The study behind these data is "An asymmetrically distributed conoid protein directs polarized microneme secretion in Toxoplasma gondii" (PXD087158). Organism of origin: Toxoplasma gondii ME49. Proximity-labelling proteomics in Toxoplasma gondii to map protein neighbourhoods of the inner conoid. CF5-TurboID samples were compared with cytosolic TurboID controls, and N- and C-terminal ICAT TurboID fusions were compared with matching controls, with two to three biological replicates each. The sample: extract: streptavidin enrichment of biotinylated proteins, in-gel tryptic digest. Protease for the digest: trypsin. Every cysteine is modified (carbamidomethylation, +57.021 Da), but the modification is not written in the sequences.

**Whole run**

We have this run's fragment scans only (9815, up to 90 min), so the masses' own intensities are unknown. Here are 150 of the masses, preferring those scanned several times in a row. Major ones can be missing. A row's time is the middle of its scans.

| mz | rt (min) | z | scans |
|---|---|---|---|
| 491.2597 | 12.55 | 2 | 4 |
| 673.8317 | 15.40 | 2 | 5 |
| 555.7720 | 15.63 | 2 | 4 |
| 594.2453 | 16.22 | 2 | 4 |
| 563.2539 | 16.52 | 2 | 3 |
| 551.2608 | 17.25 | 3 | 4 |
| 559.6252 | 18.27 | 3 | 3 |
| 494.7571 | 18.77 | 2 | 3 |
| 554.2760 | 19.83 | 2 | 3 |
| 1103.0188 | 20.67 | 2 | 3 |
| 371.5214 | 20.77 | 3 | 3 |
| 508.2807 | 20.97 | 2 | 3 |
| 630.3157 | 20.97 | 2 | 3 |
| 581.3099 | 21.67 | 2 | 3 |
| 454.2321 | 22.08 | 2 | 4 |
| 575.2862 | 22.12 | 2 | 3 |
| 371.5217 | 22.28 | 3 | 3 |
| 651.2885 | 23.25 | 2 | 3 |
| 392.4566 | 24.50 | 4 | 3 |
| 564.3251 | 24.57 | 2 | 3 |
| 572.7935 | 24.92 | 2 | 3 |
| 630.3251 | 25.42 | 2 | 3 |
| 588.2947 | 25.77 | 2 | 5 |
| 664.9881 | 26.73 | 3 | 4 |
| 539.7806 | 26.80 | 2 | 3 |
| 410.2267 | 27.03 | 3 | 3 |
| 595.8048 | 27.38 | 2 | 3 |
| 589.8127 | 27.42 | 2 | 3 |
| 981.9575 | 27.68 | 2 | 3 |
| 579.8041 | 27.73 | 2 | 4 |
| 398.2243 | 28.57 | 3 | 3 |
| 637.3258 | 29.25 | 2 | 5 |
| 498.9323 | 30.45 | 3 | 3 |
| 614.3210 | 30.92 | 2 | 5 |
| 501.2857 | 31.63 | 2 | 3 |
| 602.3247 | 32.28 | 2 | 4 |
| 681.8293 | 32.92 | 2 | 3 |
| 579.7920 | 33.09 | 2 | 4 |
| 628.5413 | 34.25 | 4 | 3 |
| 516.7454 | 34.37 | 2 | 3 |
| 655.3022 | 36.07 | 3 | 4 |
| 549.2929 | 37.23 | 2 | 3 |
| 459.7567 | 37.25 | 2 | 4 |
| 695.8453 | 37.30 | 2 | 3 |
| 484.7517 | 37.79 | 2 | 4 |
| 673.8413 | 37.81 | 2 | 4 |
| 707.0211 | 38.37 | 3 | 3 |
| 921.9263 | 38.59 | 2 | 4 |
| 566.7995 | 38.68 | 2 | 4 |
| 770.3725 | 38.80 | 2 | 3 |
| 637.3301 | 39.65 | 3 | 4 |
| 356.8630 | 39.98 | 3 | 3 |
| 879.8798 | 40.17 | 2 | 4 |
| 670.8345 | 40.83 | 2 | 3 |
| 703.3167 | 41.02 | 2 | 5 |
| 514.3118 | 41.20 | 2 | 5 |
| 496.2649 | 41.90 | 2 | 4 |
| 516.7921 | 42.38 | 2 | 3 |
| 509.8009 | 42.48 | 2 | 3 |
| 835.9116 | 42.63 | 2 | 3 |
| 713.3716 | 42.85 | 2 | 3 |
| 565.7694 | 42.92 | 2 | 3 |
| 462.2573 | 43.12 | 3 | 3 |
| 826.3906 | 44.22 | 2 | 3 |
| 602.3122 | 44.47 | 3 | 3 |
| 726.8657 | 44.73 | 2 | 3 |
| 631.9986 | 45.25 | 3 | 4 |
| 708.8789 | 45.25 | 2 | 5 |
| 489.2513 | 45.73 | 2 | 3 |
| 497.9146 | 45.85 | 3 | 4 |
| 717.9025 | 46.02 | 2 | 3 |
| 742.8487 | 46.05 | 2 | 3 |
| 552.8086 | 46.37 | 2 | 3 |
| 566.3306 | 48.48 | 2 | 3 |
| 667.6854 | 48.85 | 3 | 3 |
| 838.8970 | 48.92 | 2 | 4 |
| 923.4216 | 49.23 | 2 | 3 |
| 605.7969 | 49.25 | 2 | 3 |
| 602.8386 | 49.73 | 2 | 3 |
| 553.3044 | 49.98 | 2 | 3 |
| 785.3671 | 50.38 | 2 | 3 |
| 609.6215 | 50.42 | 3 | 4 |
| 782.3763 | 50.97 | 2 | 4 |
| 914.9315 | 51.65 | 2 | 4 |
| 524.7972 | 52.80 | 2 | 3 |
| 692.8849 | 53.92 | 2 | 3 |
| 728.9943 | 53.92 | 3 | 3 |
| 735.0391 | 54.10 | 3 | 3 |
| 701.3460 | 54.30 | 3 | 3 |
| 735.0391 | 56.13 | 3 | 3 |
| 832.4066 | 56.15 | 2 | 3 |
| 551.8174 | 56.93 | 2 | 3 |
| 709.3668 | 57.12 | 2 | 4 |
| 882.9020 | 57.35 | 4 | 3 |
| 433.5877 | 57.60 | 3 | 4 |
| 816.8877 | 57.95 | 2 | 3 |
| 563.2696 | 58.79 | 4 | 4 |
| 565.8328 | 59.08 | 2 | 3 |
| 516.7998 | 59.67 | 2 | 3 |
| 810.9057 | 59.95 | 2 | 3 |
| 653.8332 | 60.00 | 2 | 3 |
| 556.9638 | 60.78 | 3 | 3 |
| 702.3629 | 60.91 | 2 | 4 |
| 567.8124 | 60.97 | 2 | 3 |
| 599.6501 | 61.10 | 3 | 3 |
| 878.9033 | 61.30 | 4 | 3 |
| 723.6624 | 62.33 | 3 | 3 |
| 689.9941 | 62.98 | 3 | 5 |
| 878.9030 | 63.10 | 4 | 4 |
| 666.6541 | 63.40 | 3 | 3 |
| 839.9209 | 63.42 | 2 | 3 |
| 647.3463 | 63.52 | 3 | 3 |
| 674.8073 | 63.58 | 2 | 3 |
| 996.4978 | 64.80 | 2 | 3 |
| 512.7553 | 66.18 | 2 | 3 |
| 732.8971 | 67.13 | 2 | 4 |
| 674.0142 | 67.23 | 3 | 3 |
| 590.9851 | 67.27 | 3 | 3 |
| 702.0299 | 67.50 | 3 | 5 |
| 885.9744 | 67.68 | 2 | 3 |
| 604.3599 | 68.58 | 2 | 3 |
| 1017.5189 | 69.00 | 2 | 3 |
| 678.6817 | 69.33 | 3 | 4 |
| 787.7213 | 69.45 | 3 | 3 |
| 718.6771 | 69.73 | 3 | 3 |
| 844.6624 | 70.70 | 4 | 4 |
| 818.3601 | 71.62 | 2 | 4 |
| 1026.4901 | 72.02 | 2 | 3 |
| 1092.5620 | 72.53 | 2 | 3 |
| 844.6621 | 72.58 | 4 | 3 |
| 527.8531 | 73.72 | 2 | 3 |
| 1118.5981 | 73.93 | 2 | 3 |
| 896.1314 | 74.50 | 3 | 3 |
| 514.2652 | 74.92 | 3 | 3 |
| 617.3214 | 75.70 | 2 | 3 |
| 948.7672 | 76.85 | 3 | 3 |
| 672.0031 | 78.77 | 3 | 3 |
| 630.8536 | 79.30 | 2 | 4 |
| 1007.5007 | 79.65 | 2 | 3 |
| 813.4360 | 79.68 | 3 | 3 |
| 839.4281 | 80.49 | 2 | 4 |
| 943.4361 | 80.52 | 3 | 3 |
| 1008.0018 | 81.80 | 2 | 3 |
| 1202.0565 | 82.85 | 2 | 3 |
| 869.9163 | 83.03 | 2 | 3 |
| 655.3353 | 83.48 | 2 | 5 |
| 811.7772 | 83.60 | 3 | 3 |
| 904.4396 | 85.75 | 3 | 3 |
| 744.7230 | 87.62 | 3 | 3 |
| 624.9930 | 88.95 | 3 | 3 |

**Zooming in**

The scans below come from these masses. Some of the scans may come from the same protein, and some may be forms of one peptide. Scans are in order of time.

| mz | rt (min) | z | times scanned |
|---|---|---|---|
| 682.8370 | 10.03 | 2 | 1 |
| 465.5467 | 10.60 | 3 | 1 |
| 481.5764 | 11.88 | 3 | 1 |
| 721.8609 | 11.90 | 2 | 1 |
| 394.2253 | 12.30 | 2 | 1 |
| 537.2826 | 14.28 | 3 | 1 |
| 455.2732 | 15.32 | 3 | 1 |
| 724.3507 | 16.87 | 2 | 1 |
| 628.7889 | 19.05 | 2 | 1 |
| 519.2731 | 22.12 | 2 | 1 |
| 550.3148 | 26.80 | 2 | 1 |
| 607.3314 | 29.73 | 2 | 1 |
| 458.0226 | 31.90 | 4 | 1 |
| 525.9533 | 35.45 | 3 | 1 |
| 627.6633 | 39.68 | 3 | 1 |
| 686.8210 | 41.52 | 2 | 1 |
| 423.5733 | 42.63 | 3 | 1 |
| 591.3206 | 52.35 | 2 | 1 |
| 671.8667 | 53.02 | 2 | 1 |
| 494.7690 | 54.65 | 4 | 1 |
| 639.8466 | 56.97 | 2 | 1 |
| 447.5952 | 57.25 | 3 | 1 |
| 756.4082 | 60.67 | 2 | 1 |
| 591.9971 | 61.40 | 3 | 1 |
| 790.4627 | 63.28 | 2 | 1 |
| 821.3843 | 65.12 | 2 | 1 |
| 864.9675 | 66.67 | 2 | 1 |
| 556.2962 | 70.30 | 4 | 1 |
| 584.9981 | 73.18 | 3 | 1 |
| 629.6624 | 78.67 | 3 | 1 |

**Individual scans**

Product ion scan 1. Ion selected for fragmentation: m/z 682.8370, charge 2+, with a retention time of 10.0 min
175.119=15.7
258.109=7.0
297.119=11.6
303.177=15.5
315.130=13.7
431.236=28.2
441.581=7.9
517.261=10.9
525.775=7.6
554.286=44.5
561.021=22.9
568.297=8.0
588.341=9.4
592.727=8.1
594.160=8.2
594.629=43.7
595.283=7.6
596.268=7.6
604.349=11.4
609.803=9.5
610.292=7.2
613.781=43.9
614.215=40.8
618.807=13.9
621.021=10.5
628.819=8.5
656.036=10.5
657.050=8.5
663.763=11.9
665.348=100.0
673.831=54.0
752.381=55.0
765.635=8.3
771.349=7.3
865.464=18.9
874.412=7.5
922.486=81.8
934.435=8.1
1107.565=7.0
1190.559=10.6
Suggested sequence: GAEGQGLSPHQQR, 0.99
Assigned peaks:
y1: 175.119
y2: 303.177
y3: 431.236
y4: 568.297
y5: 665.348
y6: 752.381
y7: 865.464
y8: 922.486
y9(2+): 525.775
y10: 1107.565
y10(2+): 554.286
y11(2+): 618.807
b3: 258.109
b4: 315.130
b10: 934.435
b12: 1190.559
y9-17(2+): 517.261
y11-18(2+): 609.803
y11-17(2+): 610.292
b4-18: 297.119
b7-18: 595.283
b7-17: 596.268
parent-18(2+): 673.831

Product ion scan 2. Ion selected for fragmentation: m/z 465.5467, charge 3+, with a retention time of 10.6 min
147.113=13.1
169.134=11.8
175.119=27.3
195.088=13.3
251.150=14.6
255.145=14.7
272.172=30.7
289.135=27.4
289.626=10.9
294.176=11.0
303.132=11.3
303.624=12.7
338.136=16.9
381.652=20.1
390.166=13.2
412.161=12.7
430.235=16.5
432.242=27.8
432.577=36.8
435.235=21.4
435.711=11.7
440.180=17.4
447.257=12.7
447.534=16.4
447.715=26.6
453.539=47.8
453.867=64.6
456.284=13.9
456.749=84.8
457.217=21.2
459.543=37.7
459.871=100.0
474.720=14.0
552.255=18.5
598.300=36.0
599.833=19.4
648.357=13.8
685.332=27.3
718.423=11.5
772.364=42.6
Suggested sequence: QYHGHSSYYPR, 0.99
Assigned peaks:
y1: 175.119
y2: 272.172
y3: 435.235
y4: 598.300
y5: 685.332
y6: 772.364
y9(2+): 552.255
y2-17: 255.145
y8-18(2+): 474.720
b3-17: 412.161
b5-18(2+): 303.132
b5-17(2+): 303.624
b7-18(2+): 390.166
parent-18(3+): 459.543
parent-17(3+): 459.871
int. HG: 195.088
int. SSY: 338.136

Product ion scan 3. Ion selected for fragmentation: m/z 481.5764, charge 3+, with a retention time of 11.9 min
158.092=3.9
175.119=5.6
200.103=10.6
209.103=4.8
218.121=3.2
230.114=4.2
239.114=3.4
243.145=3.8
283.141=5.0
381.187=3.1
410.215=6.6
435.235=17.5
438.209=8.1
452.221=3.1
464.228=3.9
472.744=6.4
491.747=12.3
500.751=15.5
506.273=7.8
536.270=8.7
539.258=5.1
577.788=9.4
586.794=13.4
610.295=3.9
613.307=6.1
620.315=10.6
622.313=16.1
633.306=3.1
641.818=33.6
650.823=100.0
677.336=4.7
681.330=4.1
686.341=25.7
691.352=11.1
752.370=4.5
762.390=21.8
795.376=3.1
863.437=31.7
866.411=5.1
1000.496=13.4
Suggested sequence: AAGATAHTAANAPYR, 0.99
Assigned peaks:
y1: 175.119
y3: 435.235
y3(2+): 218.121
y4: 506.273
y5: 620.315
y6: 691.352
y7: 762.390
y8: 863.437
y9: 1000.496
y9(2+): 500.751
y10(2+): 536.270
y11(2+): 586.794
y12(2+): 622.313
y13(2+): 650.823
y14(2+): 686.341
b3: 200.103
b8: 681.330
b9: 752.370
y1-17: 158.092
y9-18(2+): 491.747
y11-18(2+): 577.788
y12-18(2+): 613.307
y13-18(2+): 641.818
y14-18(2+): 677.336
int. AH: 209.103
int. GAT: 230.114
int. HT: 239.114
int. NAP: 283.141
int. ATAH: 381.187

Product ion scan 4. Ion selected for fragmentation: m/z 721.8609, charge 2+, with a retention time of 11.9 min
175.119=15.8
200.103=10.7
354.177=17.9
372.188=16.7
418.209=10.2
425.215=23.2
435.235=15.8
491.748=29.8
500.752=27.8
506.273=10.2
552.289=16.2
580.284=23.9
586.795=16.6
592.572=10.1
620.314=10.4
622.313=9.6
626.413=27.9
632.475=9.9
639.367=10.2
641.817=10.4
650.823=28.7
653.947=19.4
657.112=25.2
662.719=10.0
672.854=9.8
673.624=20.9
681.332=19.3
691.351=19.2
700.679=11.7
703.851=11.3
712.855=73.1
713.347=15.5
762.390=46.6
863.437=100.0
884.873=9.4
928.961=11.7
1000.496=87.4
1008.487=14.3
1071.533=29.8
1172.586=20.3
Same neutral mass as scan 3, in a different charge state and at about the same time. Shared peaks include scan 3's y6, y7, y8, y9, y9(2+), y11(2+), y12(2+) and y13(2+).
Suggested sequence: AAGATAHTAANAPYR, 0.99
Assigned peaks:
y1: 175.119
y3: 435.235
y4: 506.273
y5: 620.314
y6: 691.351
y7: 762.390
y8: 863.437
y9: 1000.496
y9(2+): 500.752
y10: 1071.533
y11: 1172.586
y11(2+): 586.795
y12(2+): 622.313
y13(2+): 650.823
b3: 200.103
b5: 372.188
b7: 580.284
b8: 681.332
b12: 1008.487
y3-17: 418.209
y9-18(2+): 491.748
y13-18(2+): 641.817
b5-18: 354.177
b6-18: 425.215
a7: 552.289
parent-18(2+): 712.855
parent-17(2+): 713.347

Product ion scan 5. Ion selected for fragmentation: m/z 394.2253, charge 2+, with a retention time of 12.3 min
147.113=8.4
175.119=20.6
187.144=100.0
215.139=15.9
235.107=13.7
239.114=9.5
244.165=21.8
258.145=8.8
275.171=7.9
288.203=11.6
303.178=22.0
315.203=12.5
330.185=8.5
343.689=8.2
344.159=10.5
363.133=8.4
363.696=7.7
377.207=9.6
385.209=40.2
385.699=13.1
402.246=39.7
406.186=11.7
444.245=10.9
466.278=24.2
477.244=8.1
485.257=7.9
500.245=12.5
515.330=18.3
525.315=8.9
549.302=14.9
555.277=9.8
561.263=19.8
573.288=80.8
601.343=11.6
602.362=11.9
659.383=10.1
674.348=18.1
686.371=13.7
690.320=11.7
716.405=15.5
Suggested sequence: AGGSLVAGR, 0.99
Assigned peaks:
y1: 175.119
y3: 303.178
y4: 402.246
y5: 515.330
y6: 602.362
y7: 659.383
y8: 716.405

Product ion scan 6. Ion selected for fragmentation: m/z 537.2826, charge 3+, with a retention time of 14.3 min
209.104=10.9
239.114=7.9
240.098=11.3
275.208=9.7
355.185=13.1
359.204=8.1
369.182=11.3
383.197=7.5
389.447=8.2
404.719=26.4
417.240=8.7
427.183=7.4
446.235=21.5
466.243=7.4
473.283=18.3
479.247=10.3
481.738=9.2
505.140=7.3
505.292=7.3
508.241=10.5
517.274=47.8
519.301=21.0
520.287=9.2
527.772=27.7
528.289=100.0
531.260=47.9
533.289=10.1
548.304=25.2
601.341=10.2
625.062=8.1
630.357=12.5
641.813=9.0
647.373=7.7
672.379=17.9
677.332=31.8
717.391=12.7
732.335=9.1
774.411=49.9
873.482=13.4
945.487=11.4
Suggested sequence: HAEKEAAVGSLASSPR, 0.99
Assigned peaks:
y3: 359.204
y4: 446.235
y5: 517.274
y6: 630.357
y7: 717.391
y8: 774.411
y9: 873.482
b2: 209.104
b4: 466.243
b7(2+): 369.182
b10-18(2+): 481.738

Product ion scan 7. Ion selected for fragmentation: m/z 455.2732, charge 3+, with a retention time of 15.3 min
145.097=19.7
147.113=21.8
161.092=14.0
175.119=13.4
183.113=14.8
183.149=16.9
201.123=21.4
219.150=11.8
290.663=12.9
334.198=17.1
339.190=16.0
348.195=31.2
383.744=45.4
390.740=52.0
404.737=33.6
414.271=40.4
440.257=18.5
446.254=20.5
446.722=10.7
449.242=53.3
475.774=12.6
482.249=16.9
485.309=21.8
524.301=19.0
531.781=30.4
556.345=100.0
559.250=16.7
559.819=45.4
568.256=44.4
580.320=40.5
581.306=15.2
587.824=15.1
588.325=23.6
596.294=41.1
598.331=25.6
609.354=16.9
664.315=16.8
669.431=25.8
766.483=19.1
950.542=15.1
Suggested sequence: KREPSPIAAPAVK, 0.99
Assigned peaks:
y1: 147.113
y4: 414.271
y5: 485.309
y6: 556.345
y7: 669.431
y8: 766.483
y8(2+): 383.744
b5: 598.331
b6(2+): 348.195
b7(2+): 404.737
b8(2+): 440.257
b9: 950.542
b9(2+): 475.774
b10(2+): 524.301
b11(2+): 559.819
b12(2+): 609.354
b5-18: 580.320
b5-17: 581.306
b5-18(2+): 290.663
b6-18(2+): 339.190

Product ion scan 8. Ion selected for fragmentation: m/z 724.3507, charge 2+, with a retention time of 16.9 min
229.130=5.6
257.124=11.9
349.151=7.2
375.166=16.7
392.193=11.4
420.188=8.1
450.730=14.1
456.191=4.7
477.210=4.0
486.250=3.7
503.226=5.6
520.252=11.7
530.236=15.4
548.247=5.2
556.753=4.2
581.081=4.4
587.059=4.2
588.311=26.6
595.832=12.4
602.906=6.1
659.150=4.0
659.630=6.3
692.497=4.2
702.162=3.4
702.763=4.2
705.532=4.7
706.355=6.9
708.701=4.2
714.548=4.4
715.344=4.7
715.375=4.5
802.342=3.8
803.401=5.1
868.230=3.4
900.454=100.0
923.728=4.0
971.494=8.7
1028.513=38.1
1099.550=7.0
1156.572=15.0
Suggested sequence: GAYGAGAPSQPAGTSR, 0.90
Assigned peaks:
y6: 588.311
y8: 803.401
y9: 900.454
y9(2+): 450.730
y10: 971.494
y10(2+): 486.250
y11: 1028.513
y12: 1099.550
y13: 1156.572
b4: 349.151
b5: 420.188
b6: 477.210
b7: 548.247
b7-18: 530.236
a5: 392.193
a7: 520.252
parent-18(2+): 715.344
int. GAGA: 257.124

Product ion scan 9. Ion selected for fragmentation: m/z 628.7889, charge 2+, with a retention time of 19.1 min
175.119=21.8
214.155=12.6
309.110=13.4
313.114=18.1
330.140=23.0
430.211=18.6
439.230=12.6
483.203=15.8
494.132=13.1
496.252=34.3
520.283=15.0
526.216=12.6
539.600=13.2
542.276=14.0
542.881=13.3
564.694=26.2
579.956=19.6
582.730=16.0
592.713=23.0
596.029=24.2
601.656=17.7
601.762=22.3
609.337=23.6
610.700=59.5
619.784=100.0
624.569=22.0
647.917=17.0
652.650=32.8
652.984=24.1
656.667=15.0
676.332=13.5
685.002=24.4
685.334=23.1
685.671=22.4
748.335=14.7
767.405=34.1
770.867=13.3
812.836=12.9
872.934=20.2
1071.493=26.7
Suggested sequence: QGSGCSALGYTR, 0.99
Assigned peaks:
y1: 175.119
y3: 439.230
y4: 496.252
y5: 609.337
y7: 767.405
y10: 1071.493
b4: 330.140
b4-17: 313.114
parent-18(2+): 619.784

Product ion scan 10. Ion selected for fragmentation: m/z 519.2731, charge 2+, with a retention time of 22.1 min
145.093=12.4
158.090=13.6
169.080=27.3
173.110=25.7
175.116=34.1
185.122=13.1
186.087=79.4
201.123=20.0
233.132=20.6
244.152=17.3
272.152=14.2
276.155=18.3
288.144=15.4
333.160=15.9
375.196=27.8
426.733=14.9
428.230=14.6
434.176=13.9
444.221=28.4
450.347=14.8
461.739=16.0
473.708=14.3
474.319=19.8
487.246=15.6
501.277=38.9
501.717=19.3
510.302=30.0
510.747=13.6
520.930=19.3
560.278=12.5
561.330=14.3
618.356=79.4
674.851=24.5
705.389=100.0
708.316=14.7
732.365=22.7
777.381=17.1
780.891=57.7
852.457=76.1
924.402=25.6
Suggested sequence: ANFSGSVVTR, 0.99
Assigned peaks:
y1: 175.116
y5: 561.330
y6: 618.356
y7: 705.389
y8: 852.457
y8(2+): 426.733
b2: 186.087
b3: 333.160
a2: 158.090

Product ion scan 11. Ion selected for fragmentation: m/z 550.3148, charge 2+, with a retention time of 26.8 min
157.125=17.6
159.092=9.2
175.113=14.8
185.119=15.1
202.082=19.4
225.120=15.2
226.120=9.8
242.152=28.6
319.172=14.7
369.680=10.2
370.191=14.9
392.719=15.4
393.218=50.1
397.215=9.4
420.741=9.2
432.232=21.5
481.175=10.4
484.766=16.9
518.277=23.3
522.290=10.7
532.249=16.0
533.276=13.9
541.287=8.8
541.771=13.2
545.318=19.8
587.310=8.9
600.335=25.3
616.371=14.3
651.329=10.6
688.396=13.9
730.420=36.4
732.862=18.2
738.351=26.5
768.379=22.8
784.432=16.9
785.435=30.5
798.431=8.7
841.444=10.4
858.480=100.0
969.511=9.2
Suggested sequence: LQQNALLSGR, 0.90
Assigned peaks:
y3: 319.172
y6: 616.371
y7: 730.420
y8: 858.480
b2: 242.152
y8-17: 841.444
y8-18(2+): 420.741
y9-17: 969.511
y9-18(2+): 484.766

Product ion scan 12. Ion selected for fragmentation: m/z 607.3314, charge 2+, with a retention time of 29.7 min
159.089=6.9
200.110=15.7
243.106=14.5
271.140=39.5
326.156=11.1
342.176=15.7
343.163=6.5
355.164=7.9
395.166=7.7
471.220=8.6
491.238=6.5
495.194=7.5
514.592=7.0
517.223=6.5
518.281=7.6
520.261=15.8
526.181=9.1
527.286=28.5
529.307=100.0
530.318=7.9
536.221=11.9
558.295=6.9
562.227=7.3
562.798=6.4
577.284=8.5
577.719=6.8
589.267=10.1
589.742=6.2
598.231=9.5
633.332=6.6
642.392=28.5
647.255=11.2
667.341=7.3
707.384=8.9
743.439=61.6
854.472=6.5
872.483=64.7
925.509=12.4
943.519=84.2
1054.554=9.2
Suggested sequence: AAQAETLPLSGR, 0.90
Assigned peaks:
y5: 529.307
y6: 642.392
y7: 743.439
y8: 872.483
y9: 943.519
b3: 271.140
b4: 342.176
b5: 471.220
y8-18: 854.472
y9-18: 925.509
y10-17: 1054.554
y10-18(2+): 527.286
b7-18: 667.341

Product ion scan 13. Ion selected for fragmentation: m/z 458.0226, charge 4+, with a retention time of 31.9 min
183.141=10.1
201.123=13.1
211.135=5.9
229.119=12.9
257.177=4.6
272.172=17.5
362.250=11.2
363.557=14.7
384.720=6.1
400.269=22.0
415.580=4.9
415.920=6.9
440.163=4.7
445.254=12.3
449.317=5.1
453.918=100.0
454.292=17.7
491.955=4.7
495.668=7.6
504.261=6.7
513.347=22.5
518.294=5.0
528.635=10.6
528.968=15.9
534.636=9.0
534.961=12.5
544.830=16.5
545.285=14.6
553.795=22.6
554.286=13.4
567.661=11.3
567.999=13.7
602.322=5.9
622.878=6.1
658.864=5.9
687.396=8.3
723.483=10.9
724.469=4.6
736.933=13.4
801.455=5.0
Suggested sequence: KVEVEGVHEVPIIKPR, 0.99
Assigned peaks:
y2: 272.172
y3: 400.269
y4: 513.347
y4(2+): 257.177
y6: 723.483
y6(2+): 362.250
y9(2+): 544.830
y9(3+): 363.557
y11(2+): 622.878
y12(2+): 687.396
y13(2+): 736.933
y14(2+): 801.455
y14(3+): 534.636
y15(3+): 567.661
b9(2+): 504.261
b10(2+): 553.795
b11(2+): 602.322
b12(2+): 658.864
b10-17(2+): 545.285
int. VE-28: 201.123
int. VE: 229.119
y15(3+) M+1: 567.999

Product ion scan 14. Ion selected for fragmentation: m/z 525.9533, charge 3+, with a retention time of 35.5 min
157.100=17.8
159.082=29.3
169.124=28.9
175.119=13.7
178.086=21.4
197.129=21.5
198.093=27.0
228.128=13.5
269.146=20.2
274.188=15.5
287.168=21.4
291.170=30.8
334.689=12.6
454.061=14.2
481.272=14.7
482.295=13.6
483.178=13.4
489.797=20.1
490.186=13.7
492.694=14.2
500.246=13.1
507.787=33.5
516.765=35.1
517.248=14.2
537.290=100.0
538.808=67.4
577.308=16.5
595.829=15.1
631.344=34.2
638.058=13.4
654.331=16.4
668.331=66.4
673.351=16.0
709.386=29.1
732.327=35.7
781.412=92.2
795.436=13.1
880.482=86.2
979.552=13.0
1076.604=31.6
Suggested sequence: ASGVANPVVIMPQHR, 0.99
Assigned peaks:
y1: 175.119
y4: 537.290
y4(2+): 269.146
y5: 668.331
y6: 781.412
y7: 880.482
y8: 979.552
y9: 1076.604
y9(2+): 538.808
y10(2+): 595.829
y11(2+): 631.344
y13(2+): 709.386
b6: 500.246
b9: 795.436
int. PV: 197.129

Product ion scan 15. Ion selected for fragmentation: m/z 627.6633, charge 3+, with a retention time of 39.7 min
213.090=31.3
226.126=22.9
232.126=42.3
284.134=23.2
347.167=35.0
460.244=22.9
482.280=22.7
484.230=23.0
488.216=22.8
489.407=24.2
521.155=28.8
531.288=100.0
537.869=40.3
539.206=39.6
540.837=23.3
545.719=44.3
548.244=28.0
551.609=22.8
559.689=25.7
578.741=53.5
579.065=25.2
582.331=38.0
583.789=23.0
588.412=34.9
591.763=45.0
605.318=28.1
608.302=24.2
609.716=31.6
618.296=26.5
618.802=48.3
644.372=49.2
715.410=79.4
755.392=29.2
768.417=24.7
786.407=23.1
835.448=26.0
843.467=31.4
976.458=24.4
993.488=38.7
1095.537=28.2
Suggested sequence: VKEETPAPDAGAALALDGR, 0.90
Assigned peaks:
y3: 347.167
y5: 531.288
y6: 644.372
y7: 715.410
y9: 843.467
b7: 755.392
b11: 1095.537
b12(2+): 583.789

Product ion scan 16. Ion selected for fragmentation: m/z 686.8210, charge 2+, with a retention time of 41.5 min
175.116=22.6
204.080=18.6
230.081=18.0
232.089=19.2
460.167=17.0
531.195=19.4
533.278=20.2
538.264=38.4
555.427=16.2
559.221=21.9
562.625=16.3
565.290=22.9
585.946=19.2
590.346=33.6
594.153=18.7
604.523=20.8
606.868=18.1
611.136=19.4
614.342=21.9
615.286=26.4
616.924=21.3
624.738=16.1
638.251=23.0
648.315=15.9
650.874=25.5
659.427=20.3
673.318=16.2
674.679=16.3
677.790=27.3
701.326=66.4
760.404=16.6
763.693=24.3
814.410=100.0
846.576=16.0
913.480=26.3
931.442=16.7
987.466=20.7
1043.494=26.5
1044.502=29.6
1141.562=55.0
Suggested sequence: ACNNVLYFESR, 0.99
Assigned peaks:
y1: 175.116
y4: 538.264
y5: 701.326
y6: 814.410
y7: 913.480
y9: 1141.562
b4: 460.167
a2: 204.080

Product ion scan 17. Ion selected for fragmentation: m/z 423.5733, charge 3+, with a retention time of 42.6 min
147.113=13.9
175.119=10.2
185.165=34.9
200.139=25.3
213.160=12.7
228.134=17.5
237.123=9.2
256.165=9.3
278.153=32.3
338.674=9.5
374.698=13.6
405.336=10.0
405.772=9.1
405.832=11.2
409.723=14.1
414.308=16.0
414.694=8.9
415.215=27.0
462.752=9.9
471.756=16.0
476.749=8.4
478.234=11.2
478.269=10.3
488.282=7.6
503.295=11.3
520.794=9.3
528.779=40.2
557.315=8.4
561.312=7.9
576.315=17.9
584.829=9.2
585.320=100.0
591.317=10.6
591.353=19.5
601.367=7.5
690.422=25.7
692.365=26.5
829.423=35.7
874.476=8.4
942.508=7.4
Suggested sequence: VLNIHTLAEMK, 0.99
Assigned peaks:
y1: 147.113
y2: 278.153
y4: 478.234
y5: 591.317
y6: 692.365
y7: 829.423
y7(2+): 415.215
y8: 942.508
y8(2+): 471.756
y9(2+): 528.779
y10(2+): 585.320
b2: 213.160
y8-18(2+): 462.752
y10-18(2+): 576.315
a2: 185.165
int. LN-28: 200.139
int. LN: 228.134

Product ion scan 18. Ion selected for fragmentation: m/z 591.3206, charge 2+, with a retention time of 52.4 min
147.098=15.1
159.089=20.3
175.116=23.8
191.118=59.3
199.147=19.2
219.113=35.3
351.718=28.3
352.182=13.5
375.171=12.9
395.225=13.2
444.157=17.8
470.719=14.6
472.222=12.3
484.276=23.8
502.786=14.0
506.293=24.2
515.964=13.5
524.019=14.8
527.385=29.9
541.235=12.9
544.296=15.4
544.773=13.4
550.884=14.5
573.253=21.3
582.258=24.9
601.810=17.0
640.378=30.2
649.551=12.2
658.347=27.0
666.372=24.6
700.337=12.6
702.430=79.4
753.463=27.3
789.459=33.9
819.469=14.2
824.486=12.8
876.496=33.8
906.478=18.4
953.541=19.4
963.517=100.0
Suggested sequence: FASSSPVAFLR, 0.99
Assigned peaks:
y1: 175.116
y6: 702.430
y6(2+): 351.718
y7: 789.459
y8: 876.496
y9: 963.517
b2: 219.113
b4-18: 375.171
a2: 191.118

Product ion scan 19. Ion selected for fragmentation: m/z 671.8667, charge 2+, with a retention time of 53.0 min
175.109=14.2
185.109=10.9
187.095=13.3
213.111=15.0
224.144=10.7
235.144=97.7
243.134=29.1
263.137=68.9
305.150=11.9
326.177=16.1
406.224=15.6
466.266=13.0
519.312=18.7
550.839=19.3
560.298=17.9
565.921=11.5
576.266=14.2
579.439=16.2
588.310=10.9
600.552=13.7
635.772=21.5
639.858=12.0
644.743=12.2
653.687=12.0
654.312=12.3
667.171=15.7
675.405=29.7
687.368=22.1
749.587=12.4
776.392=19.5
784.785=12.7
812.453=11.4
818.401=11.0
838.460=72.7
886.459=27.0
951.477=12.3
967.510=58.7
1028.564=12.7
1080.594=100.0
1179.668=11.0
Suggested sequence: YVIEYGVLTGTK, 0.99
Assigned peaks:
y4: 406.224
y5: 519.312
y7: 675.405
y8: 838.460
y9: 967.510
y10: 1080.594
y11: 1179.668
b2: 263.137
a2: 235.144
int. IE: 243.134

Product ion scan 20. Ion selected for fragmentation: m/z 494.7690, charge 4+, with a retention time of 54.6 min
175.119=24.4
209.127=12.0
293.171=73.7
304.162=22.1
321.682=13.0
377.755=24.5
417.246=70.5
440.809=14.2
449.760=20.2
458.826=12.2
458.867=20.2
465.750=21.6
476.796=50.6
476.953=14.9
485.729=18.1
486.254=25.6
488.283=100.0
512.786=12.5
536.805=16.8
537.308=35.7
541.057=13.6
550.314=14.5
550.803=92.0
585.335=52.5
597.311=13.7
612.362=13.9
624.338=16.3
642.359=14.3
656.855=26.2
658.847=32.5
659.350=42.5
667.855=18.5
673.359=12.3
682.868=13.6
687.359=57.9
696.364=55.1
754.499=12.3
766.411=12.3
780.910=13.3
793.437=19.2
Suggested sequence: RVFAFATHGLFSGPAIER, 0.98
Assigned peaks:
y1: 175.119
y2: 304.162
y3: 417.246
y3(2+): 209.127
y4: 488.283
y5: 585.335
y5(2+): 293.171
y6: 642.359
y6(2+): 321.682
b7: 793.437
b8(2+): 465.750
b10(2+): 550.803
b11(2+): 624.338
b12(2+): 667.855
b13(2+): 696.364
b12-18(2+): 658.847
b13-18(2+): 687.359
b12-18(2+) M+1: 659.350

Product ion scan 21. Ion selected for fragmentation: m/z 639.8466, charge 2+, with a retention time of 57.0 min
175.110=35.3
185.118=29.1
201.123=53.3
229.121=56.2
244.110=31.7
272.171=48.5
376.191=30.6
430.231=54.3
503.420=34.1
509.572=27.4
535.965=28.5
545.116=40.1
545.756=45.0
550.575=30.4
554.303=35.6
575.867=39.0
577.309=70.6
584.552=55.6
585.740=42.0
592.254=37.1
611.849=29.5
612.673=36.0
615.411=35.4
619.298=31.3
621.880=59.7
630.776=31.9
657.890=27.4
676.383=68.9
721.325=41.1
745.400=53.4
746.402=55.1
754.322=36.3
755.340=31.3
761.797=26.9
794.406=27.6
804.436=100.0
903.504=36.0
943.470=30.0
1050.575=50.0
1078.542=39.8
Suggested sequence: EVFVQVFGTPR, 0.99
Assigned peaks:
y2: 272.171
y5: 577.309
y6: 676.383
y7: 804.436
y8: 903.504
y9: 1050.575
b2: 229.121
b3: 376.191
a2: 201.123

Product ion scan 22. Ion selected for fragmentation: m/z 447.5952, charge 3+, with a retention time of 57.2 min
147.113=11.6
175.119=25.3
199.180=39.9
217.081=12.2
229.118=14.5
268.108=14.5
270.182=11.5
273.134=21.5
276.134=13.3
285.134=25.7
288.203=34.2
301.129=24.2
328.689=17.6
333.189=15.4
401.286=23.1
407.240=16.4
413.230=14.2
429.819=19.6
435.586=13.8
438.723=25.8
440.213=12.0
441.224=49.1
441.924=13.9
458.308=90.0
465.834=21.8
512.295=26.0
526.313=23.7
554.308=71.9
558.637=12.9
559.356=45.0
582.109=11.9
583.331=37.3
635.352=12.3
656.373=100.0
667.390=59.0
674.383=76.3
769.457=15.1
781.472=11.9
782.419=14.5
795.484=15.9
Suggested sequence: FHGVLIDTGLLR, 0.99
Assigned peaks:
y1: 175.119
y2: 288.203
y3: 401.286
y4: 458.308
y5: 559.356
y6: 674.383
b2: 285.134
b4: 441.224
b5: 554.308
b6: 667.390
b7: 782.419
y6-18: 656.373
y6-18(2+): 328.689
y7-18: 769.457
a4: 413.230
a5: 526.313
int. DT: 217.081
int. ID: 229.118
int. GVL: 270.182
int. HGVL: 407.240

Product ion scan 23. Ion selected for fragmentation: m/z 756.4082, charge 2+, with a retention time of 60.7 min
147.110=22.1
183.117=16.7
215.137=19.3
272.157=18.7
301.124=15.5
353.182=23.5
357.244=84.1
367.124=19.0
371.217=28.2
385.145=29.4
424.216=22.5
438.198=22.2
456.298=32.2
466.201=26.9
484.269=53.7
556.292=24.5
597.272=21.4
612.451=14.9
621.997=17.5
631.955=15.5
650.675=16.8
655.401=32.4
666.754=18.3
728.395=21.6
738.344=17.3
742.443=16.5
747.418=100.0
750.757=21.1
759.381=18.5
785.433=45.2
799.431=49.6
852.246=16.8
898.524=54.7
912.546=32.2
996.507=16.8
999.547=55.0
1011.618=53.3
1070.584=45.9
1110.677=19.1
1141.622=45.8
Suggested sequence: ELQAASLAEDLPVR, 0.90
Assigned peaks:
y6: 728.395
y7: 799.431
y9: 999.547
y10: 1070.584
y11: 1141.622
b3-18: 353.182
b4-18: 424.216
a2: 215.137

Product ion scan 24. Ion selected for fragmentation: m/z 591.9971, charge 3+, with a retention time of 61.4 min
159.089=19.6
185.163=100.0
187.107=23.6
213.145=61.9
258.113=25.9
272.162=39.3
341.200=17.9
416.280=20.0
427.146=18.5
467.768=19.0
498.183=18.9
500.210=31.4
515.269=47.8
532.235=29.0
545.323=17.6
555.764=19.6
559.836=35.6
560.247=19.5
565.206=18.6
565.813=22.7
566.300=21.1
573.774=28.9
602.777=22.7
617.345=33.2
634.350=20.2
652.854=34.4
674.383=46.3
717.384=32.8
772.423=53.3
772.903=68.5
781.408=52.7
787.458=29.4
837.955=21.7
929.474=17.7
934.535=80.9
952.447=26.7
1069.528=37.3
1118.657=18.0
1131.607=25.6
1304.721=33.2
Suggested sequence: VLQEADAIFIEEIRK, 0.99
Assigned peaks:
y5: 674.383
y6: 787.458
y7: 934.535
y7(2+): 467.768
y9: 1118.657
y9(2+): 559.836
y10(2+): 617.345
y11: 1304.721
y12(2+): 717.384
y13(2+): 781.408
y14(2+): 837.955
y13-17(2+): 772.903
a2: 185.163

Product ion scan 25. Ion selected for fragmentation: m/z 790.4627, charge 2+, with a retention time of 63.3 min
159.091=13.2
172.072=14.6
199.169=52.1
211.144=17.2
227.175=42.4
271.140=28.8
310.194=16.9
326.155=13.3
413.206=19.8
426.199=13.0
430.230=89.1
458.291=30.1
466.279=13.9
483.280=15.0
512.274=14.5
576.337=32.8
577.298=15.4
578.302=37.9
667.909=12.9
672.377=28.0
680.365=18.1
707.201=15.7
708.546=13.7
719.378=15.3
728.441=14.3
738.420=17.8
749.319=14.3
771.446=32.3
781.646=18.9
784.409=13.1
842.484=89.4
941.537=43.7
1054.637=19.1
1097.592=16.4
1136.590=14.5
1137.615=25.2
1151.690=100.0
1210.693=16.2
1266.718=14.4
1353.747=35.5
Suggested sequence: LLSDPLVAVQVQAAR, 0.99
Assigned peaks:
y6: 672.377
y7: 771.446
y8: 842.484
y10: 1054.637
y11: 1151.690
y12: 1266.718
y13: 1353.747
b2: 227.175
int. PL: 211.144
int. QAA: 271.140
int. LSDP: 413.206

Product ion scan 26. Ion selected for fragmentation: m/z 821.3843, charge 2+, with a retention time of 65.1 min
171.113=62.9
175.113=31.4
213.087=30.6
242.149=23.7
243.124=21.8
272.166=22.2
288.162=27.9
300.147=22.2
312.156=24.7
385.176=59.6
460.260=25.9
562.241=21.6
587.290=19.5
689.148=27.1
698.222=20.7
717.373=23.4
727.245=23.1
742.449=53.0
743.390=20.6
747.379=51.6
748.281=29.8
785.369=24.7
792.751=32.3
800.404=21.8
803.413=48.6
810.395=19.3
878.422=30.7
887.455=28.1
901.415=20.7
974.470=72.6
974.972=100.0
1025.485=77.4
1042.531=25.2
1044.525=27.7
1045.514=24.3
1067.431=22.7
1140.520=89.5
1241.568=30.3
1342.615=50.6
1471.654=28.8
Suggested sequence: AVETTDFMTADWVR, 0.99
Assigned peaks:
y3: 460.260
y6: 747.379
y7: 878.422
y8: 1025.485
y9: 1140.520
y10: 1241.568
y11: 1342.615
y12: 1471.654
b2: 171.113
y9-17(2+): 562.241
a3: 272.166

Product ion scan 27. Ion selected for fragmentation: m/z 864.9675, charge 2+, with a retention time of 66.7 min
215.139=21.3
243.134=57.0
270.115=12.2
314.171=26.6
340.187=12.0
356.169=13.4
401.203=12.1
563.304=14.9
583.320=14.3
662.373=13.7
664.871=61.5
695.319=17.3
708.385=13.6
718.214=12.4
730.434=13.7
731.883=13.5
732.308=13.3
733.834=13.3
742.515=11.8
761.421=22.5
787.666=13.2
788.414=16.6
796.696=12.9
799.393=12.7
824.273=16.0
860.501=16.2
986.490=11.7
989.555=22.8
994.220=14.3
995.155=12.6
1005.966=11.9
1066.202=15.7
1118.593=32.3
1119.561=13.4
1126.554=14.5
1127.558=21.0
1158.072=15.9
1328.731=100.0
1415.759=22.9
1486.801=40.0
Suggested sequence: IEASPLEEVVVTDSIK, 0.99
Assigned peaks:
y5: 563.304
y6: 662.373
y8: 860.501
y9: 989.555
y10: 1118.593
y12: 1328.731
y12(2+): 664.871
y13: 1415.759
y13(2+): 708.385
y14: 1486.801
b2: 243.134
b3: 314.171
b4: 401.203
a2: 215.139
int. PLE: 340.187

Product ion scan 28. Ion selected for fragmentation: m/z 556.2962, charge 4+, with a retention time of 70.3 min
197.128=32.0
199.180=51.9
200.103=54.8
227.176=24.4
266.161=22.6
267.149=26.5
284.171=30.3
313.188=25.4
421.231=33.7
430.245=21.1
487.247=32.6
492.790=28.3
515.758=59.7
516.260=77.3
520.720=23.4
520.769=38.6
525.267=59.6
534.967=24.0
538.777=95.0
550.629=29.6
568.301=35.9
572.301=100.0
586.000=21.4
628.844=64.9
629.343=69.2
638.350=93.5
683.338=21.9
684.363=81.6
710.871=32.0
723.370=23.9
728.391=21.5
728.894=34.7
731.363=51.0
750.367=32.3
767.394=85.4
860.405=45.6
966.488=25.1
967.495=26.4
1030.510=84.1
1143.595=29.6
Suggested sequence: VPVDNLEAQIIGLEYFHHK, 0.99
Assigned peaks:
y2: 284.171
y3: 421.231
y4: 568.301
y5: 731.363
y6: 860.405
y7(2+): 487.247
y8: 1030.510
y8(2+): 515.758
y9: 1143.595
y9(2+): 572.301
y10(2+): 628.844
y12(2+): 728.391
b2: 197.128
b5: 525.267
b6: 638.350
b7: 767.394
b9: 966.488
y2-18: 266.161
y11-17(2+): 684.363
b7-17: 750.367
int. II-28: 199.180
int. AQ: 200.103
int. II: 227.176
int. AQI: 313.188
y8(2+) M+1: 516.260
y10(2+) M+1: 629.343
y12(2+) M+1: 728.894
b9 M+1: 967.495

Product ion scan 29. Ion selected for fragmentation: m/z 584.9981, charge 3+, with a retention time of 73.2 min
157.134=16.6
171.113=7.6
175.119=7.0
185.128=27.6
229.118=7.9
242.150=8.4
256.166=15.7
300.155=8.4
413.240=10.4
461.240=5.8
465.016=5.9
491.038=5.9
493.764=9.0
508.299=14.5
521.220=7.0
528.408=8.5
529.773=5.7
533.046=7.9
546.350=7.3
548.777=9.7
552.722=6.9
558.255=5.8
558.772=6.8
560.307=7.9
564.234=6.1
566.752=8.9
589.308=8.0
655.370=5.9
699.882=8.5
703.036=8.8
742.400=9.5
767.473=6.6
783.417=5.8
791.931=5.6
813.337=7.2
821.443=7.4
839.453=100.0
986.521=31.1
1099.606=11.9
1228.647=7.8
Suggested sequence: LAAVAVELFPSFPVHR, 0.99
Assigned peaks:
y1: 175.119
y4: 508.299
y5: 655.370
y6: 742.400
y7: 839.453
y8: 986.521
y8(2+): 493.764
y9: 1099.606
y10: 1228.647
y12(2+): 699.882
b2: 185.128
b3: 256.166
b8: 767.473
y7-18: 821.443
a2: 157.134
int. AV: 171.113
int. VE: 229.118
int. AAV: 242.150
int. AVE: 300.155
int. AVEL: 413.240

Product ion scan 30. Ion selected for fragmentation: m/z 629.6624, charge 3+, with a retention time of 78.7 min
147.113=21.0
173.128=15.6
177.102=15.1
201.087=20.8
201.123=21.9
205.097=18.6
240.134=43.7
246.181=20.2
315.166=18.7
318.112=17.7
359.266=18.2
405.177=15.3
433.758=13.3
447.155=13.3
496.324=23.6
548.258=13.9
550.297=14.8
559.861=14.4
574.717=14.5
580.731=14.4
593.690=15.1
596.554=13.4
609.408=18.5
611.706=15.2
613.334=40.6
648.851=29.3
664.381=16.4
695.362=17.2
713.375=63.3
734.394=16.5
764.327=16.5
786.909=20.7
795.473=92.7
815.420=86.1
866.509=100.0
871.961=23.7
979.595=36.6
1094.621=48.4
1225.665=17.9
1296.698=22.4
Suggested sequence: GSLGFEAMDLAGELHLVK, 0.99
Assigned peaks:
y1: 147.113
y2: 246.181
y3: 359.266
y4: 496.324
y5: 609.408
y7: 795.473
y8: 866.509
y8(2+): 433.758
y9: 979.595
y10: 1094.621
y11: 1225.665
y11(2+): 613.334
y12: 1296.698
y12(2+): 648.851
y13(2+): 713.375
y14(2+): 786.909
y15(2+): 815.420
y16(2+): 871.961
b4: 315.166
b3-18: 240.134
int. SL-28: 173.128
int. GF-28: 177.102
int. EA: 201.087
int. SL: 201.123
int. GF: 205.097
int. AMD: 318.112
int. GFEA: 405.177
int. EAMD: 447.155

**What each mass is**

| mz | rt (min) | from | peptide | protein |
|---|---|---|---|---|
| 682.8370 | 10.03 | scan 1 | GAEGQGLSPHQQR | Uncharacterized protein (S8F2W9) |
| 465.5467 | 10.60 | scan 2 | QYHGHSSYYPR | Uncharacterized protein (S8F2W9) |
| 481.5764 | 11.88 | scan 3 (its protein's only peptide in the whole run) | AAGATAHTAANAPYR | HDAC3 (rests on one peptide) |
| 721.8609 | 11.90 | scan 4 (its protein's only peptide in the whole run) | AAGATAHTAANAPYR | HDAC3 (rests on one peptide) |
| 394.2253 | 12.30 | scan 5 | AGGSLVAGR | Vps51/Vps67 protein (A0A125YZF6) |
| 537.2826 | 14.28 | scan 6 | HAEKEAAVGSLASSPR | IMC12 |
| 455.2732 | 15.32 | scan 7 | KREPSPIAAPAVK | Uncharacterized protein (S8F2W9) |
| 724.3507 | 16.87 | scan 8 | GAYGAGAPSQPAGTSR | Uncharacterized protein (S8F2W9) |
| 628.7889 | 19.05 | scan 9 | QGSGCSALGYTR | IMC12 |
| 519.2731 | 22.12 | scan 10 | ANFSGSVVTR | Splicing factor U2AF subunit (S8ETM1) |
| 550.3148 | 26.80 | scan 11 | LQQNALLSGR | Uncharacterized protein (S8F2W9) |
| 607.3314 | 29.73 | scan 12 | AAQAETLPLSGR | Uncharacterized protein (S8F2W9) |
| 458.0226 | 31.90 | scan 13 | KVEVEGVHEVPIIKPR | IMC12 |
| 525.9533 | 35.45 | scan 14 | ASGVANPVVIMPQHR | Uncharacterized protein (S8F2W9) |
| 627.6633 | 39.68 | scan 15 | VKEETPAPDAGAALALDGR | AP2XII4 |
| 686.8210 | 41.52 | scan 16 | ACNNVLYFESR | Brix domain-containing protein (S8GJK5) |
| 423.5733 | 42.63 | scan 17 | VLNIHTLAEMK | Brix domain-containing protein (S8GJK5) |
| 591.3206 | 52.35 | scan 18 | FASSSPVAFLR | AP2XII4 |
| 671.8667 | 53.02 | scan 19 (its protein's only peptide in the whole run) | YVIEYGVLTGTK | High mobility group protein b1, putative (A0A125YL38) (rests on one peptide) |
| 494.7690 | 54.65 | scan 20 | RVFAFATHGLFSGPAIER | ribose-phosphate diphosphokinase (S8F5K6) |
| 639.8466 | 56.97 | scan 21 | EVFVQVFGTPR | Brix domain-containing protein (S8GJK5) |
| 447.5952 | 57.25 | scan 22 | FHGVLIDTGLLR | GMP synthase [glutamine-hydrolyzing] (A0A125YR57) |
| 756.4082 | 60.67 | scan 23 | ELQAASLAEDLPVR | Vps51/Vps67 protein (A0A125YZF6) |
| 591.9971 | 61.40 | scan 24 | VLQEADAIFIEEIRK | GMP synthase [glutamine-hydrolyzing] (A0A125YR57) |
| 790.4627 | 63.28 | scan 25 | LLSDPLVAVQVQAAR | Splicing factor U2AF subunit (S8ETM1) |
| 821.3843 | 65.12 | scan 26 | AVETTDFMTADWVR | GMP synthase [glutamine-hydrolyzing] (A0A125YR57) |
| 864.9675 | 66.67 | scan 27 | IEASPLEEVVVTDSIK | ribose-phosphate diphosphokinase (S8F5K6) |
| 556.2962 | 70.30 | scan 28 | VPVDNLEAQIIGLEYFHHK | ribose-phosphate diphosphokinase (S8F5K6) |
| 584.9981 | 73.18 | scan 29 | LAAVAVELFPSFPVHR | Vps51/Vps67 protein (A0A125YZF6) |
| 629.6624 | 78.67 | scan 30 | GSLGFEAMDLAGELHLVK | AP2XII4 |

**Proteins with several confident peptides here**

- Scans 1, 2, 7, 8, 11, 12 and 14: 7 peptides of Uncharacterized protein (TGME49_230940, S8F2W9). These scans cover residues 51-73, 161-172, 369-381, 489-503, 766-781 and 1449-1459 of its 1523 residues.
- Scans 5, 23 and 29: 3 peptides of Vps51/Vps67 protein (TGME49_305560, A0A125YZF6). These scans cover residues 319-332, 478-486 and 857-872 of its 1196 residues.
- Scans 6, 9 and 13: 3 peptides of Alveolin domain containing intermediate filament IMC12 (IMC12, A0A125YQN0). These scans cover residues 67-82, 198-209 and 237-252 of its 277 residues.
- Scans 10 and 25: 2 peptides of Splicing factor U2AF subunit (TGME49_234520, S8ETM1). These scans cover residues 400-409 and 428-442 of its 553 residues.
- Scans 15, 18 and 30: 3 peptides of AP2 domain transcription factor AP2XII-4 (AP2XII4, A0A125YU40). These scans cover residues 872-890, 2515-2532 and 3672-3682 of its 3837 residues.
- Scans 16, 17 and 21: 3 peptides of Brix domain-containing protein (TGME49_222000, S8GJK5). These scans cover residues 283-293, 314-324 and 359-369 of its 517 residues.
- Scans 20, 27 and 28: 3 peptides of ribose-phosphate diphosphokinase (TGME49_220100, S8F5K6). These scans cover residues 376-394 and 483-516 of its 557 residues.
- Scans 22, 24 and 26: 3 peptides of GMP synthase [glutamine-hydrolyzing] (TGME49_230450, A0A125YR57). These scans cover residues 295-306, 466-480 and 518-531 of its 569 residues.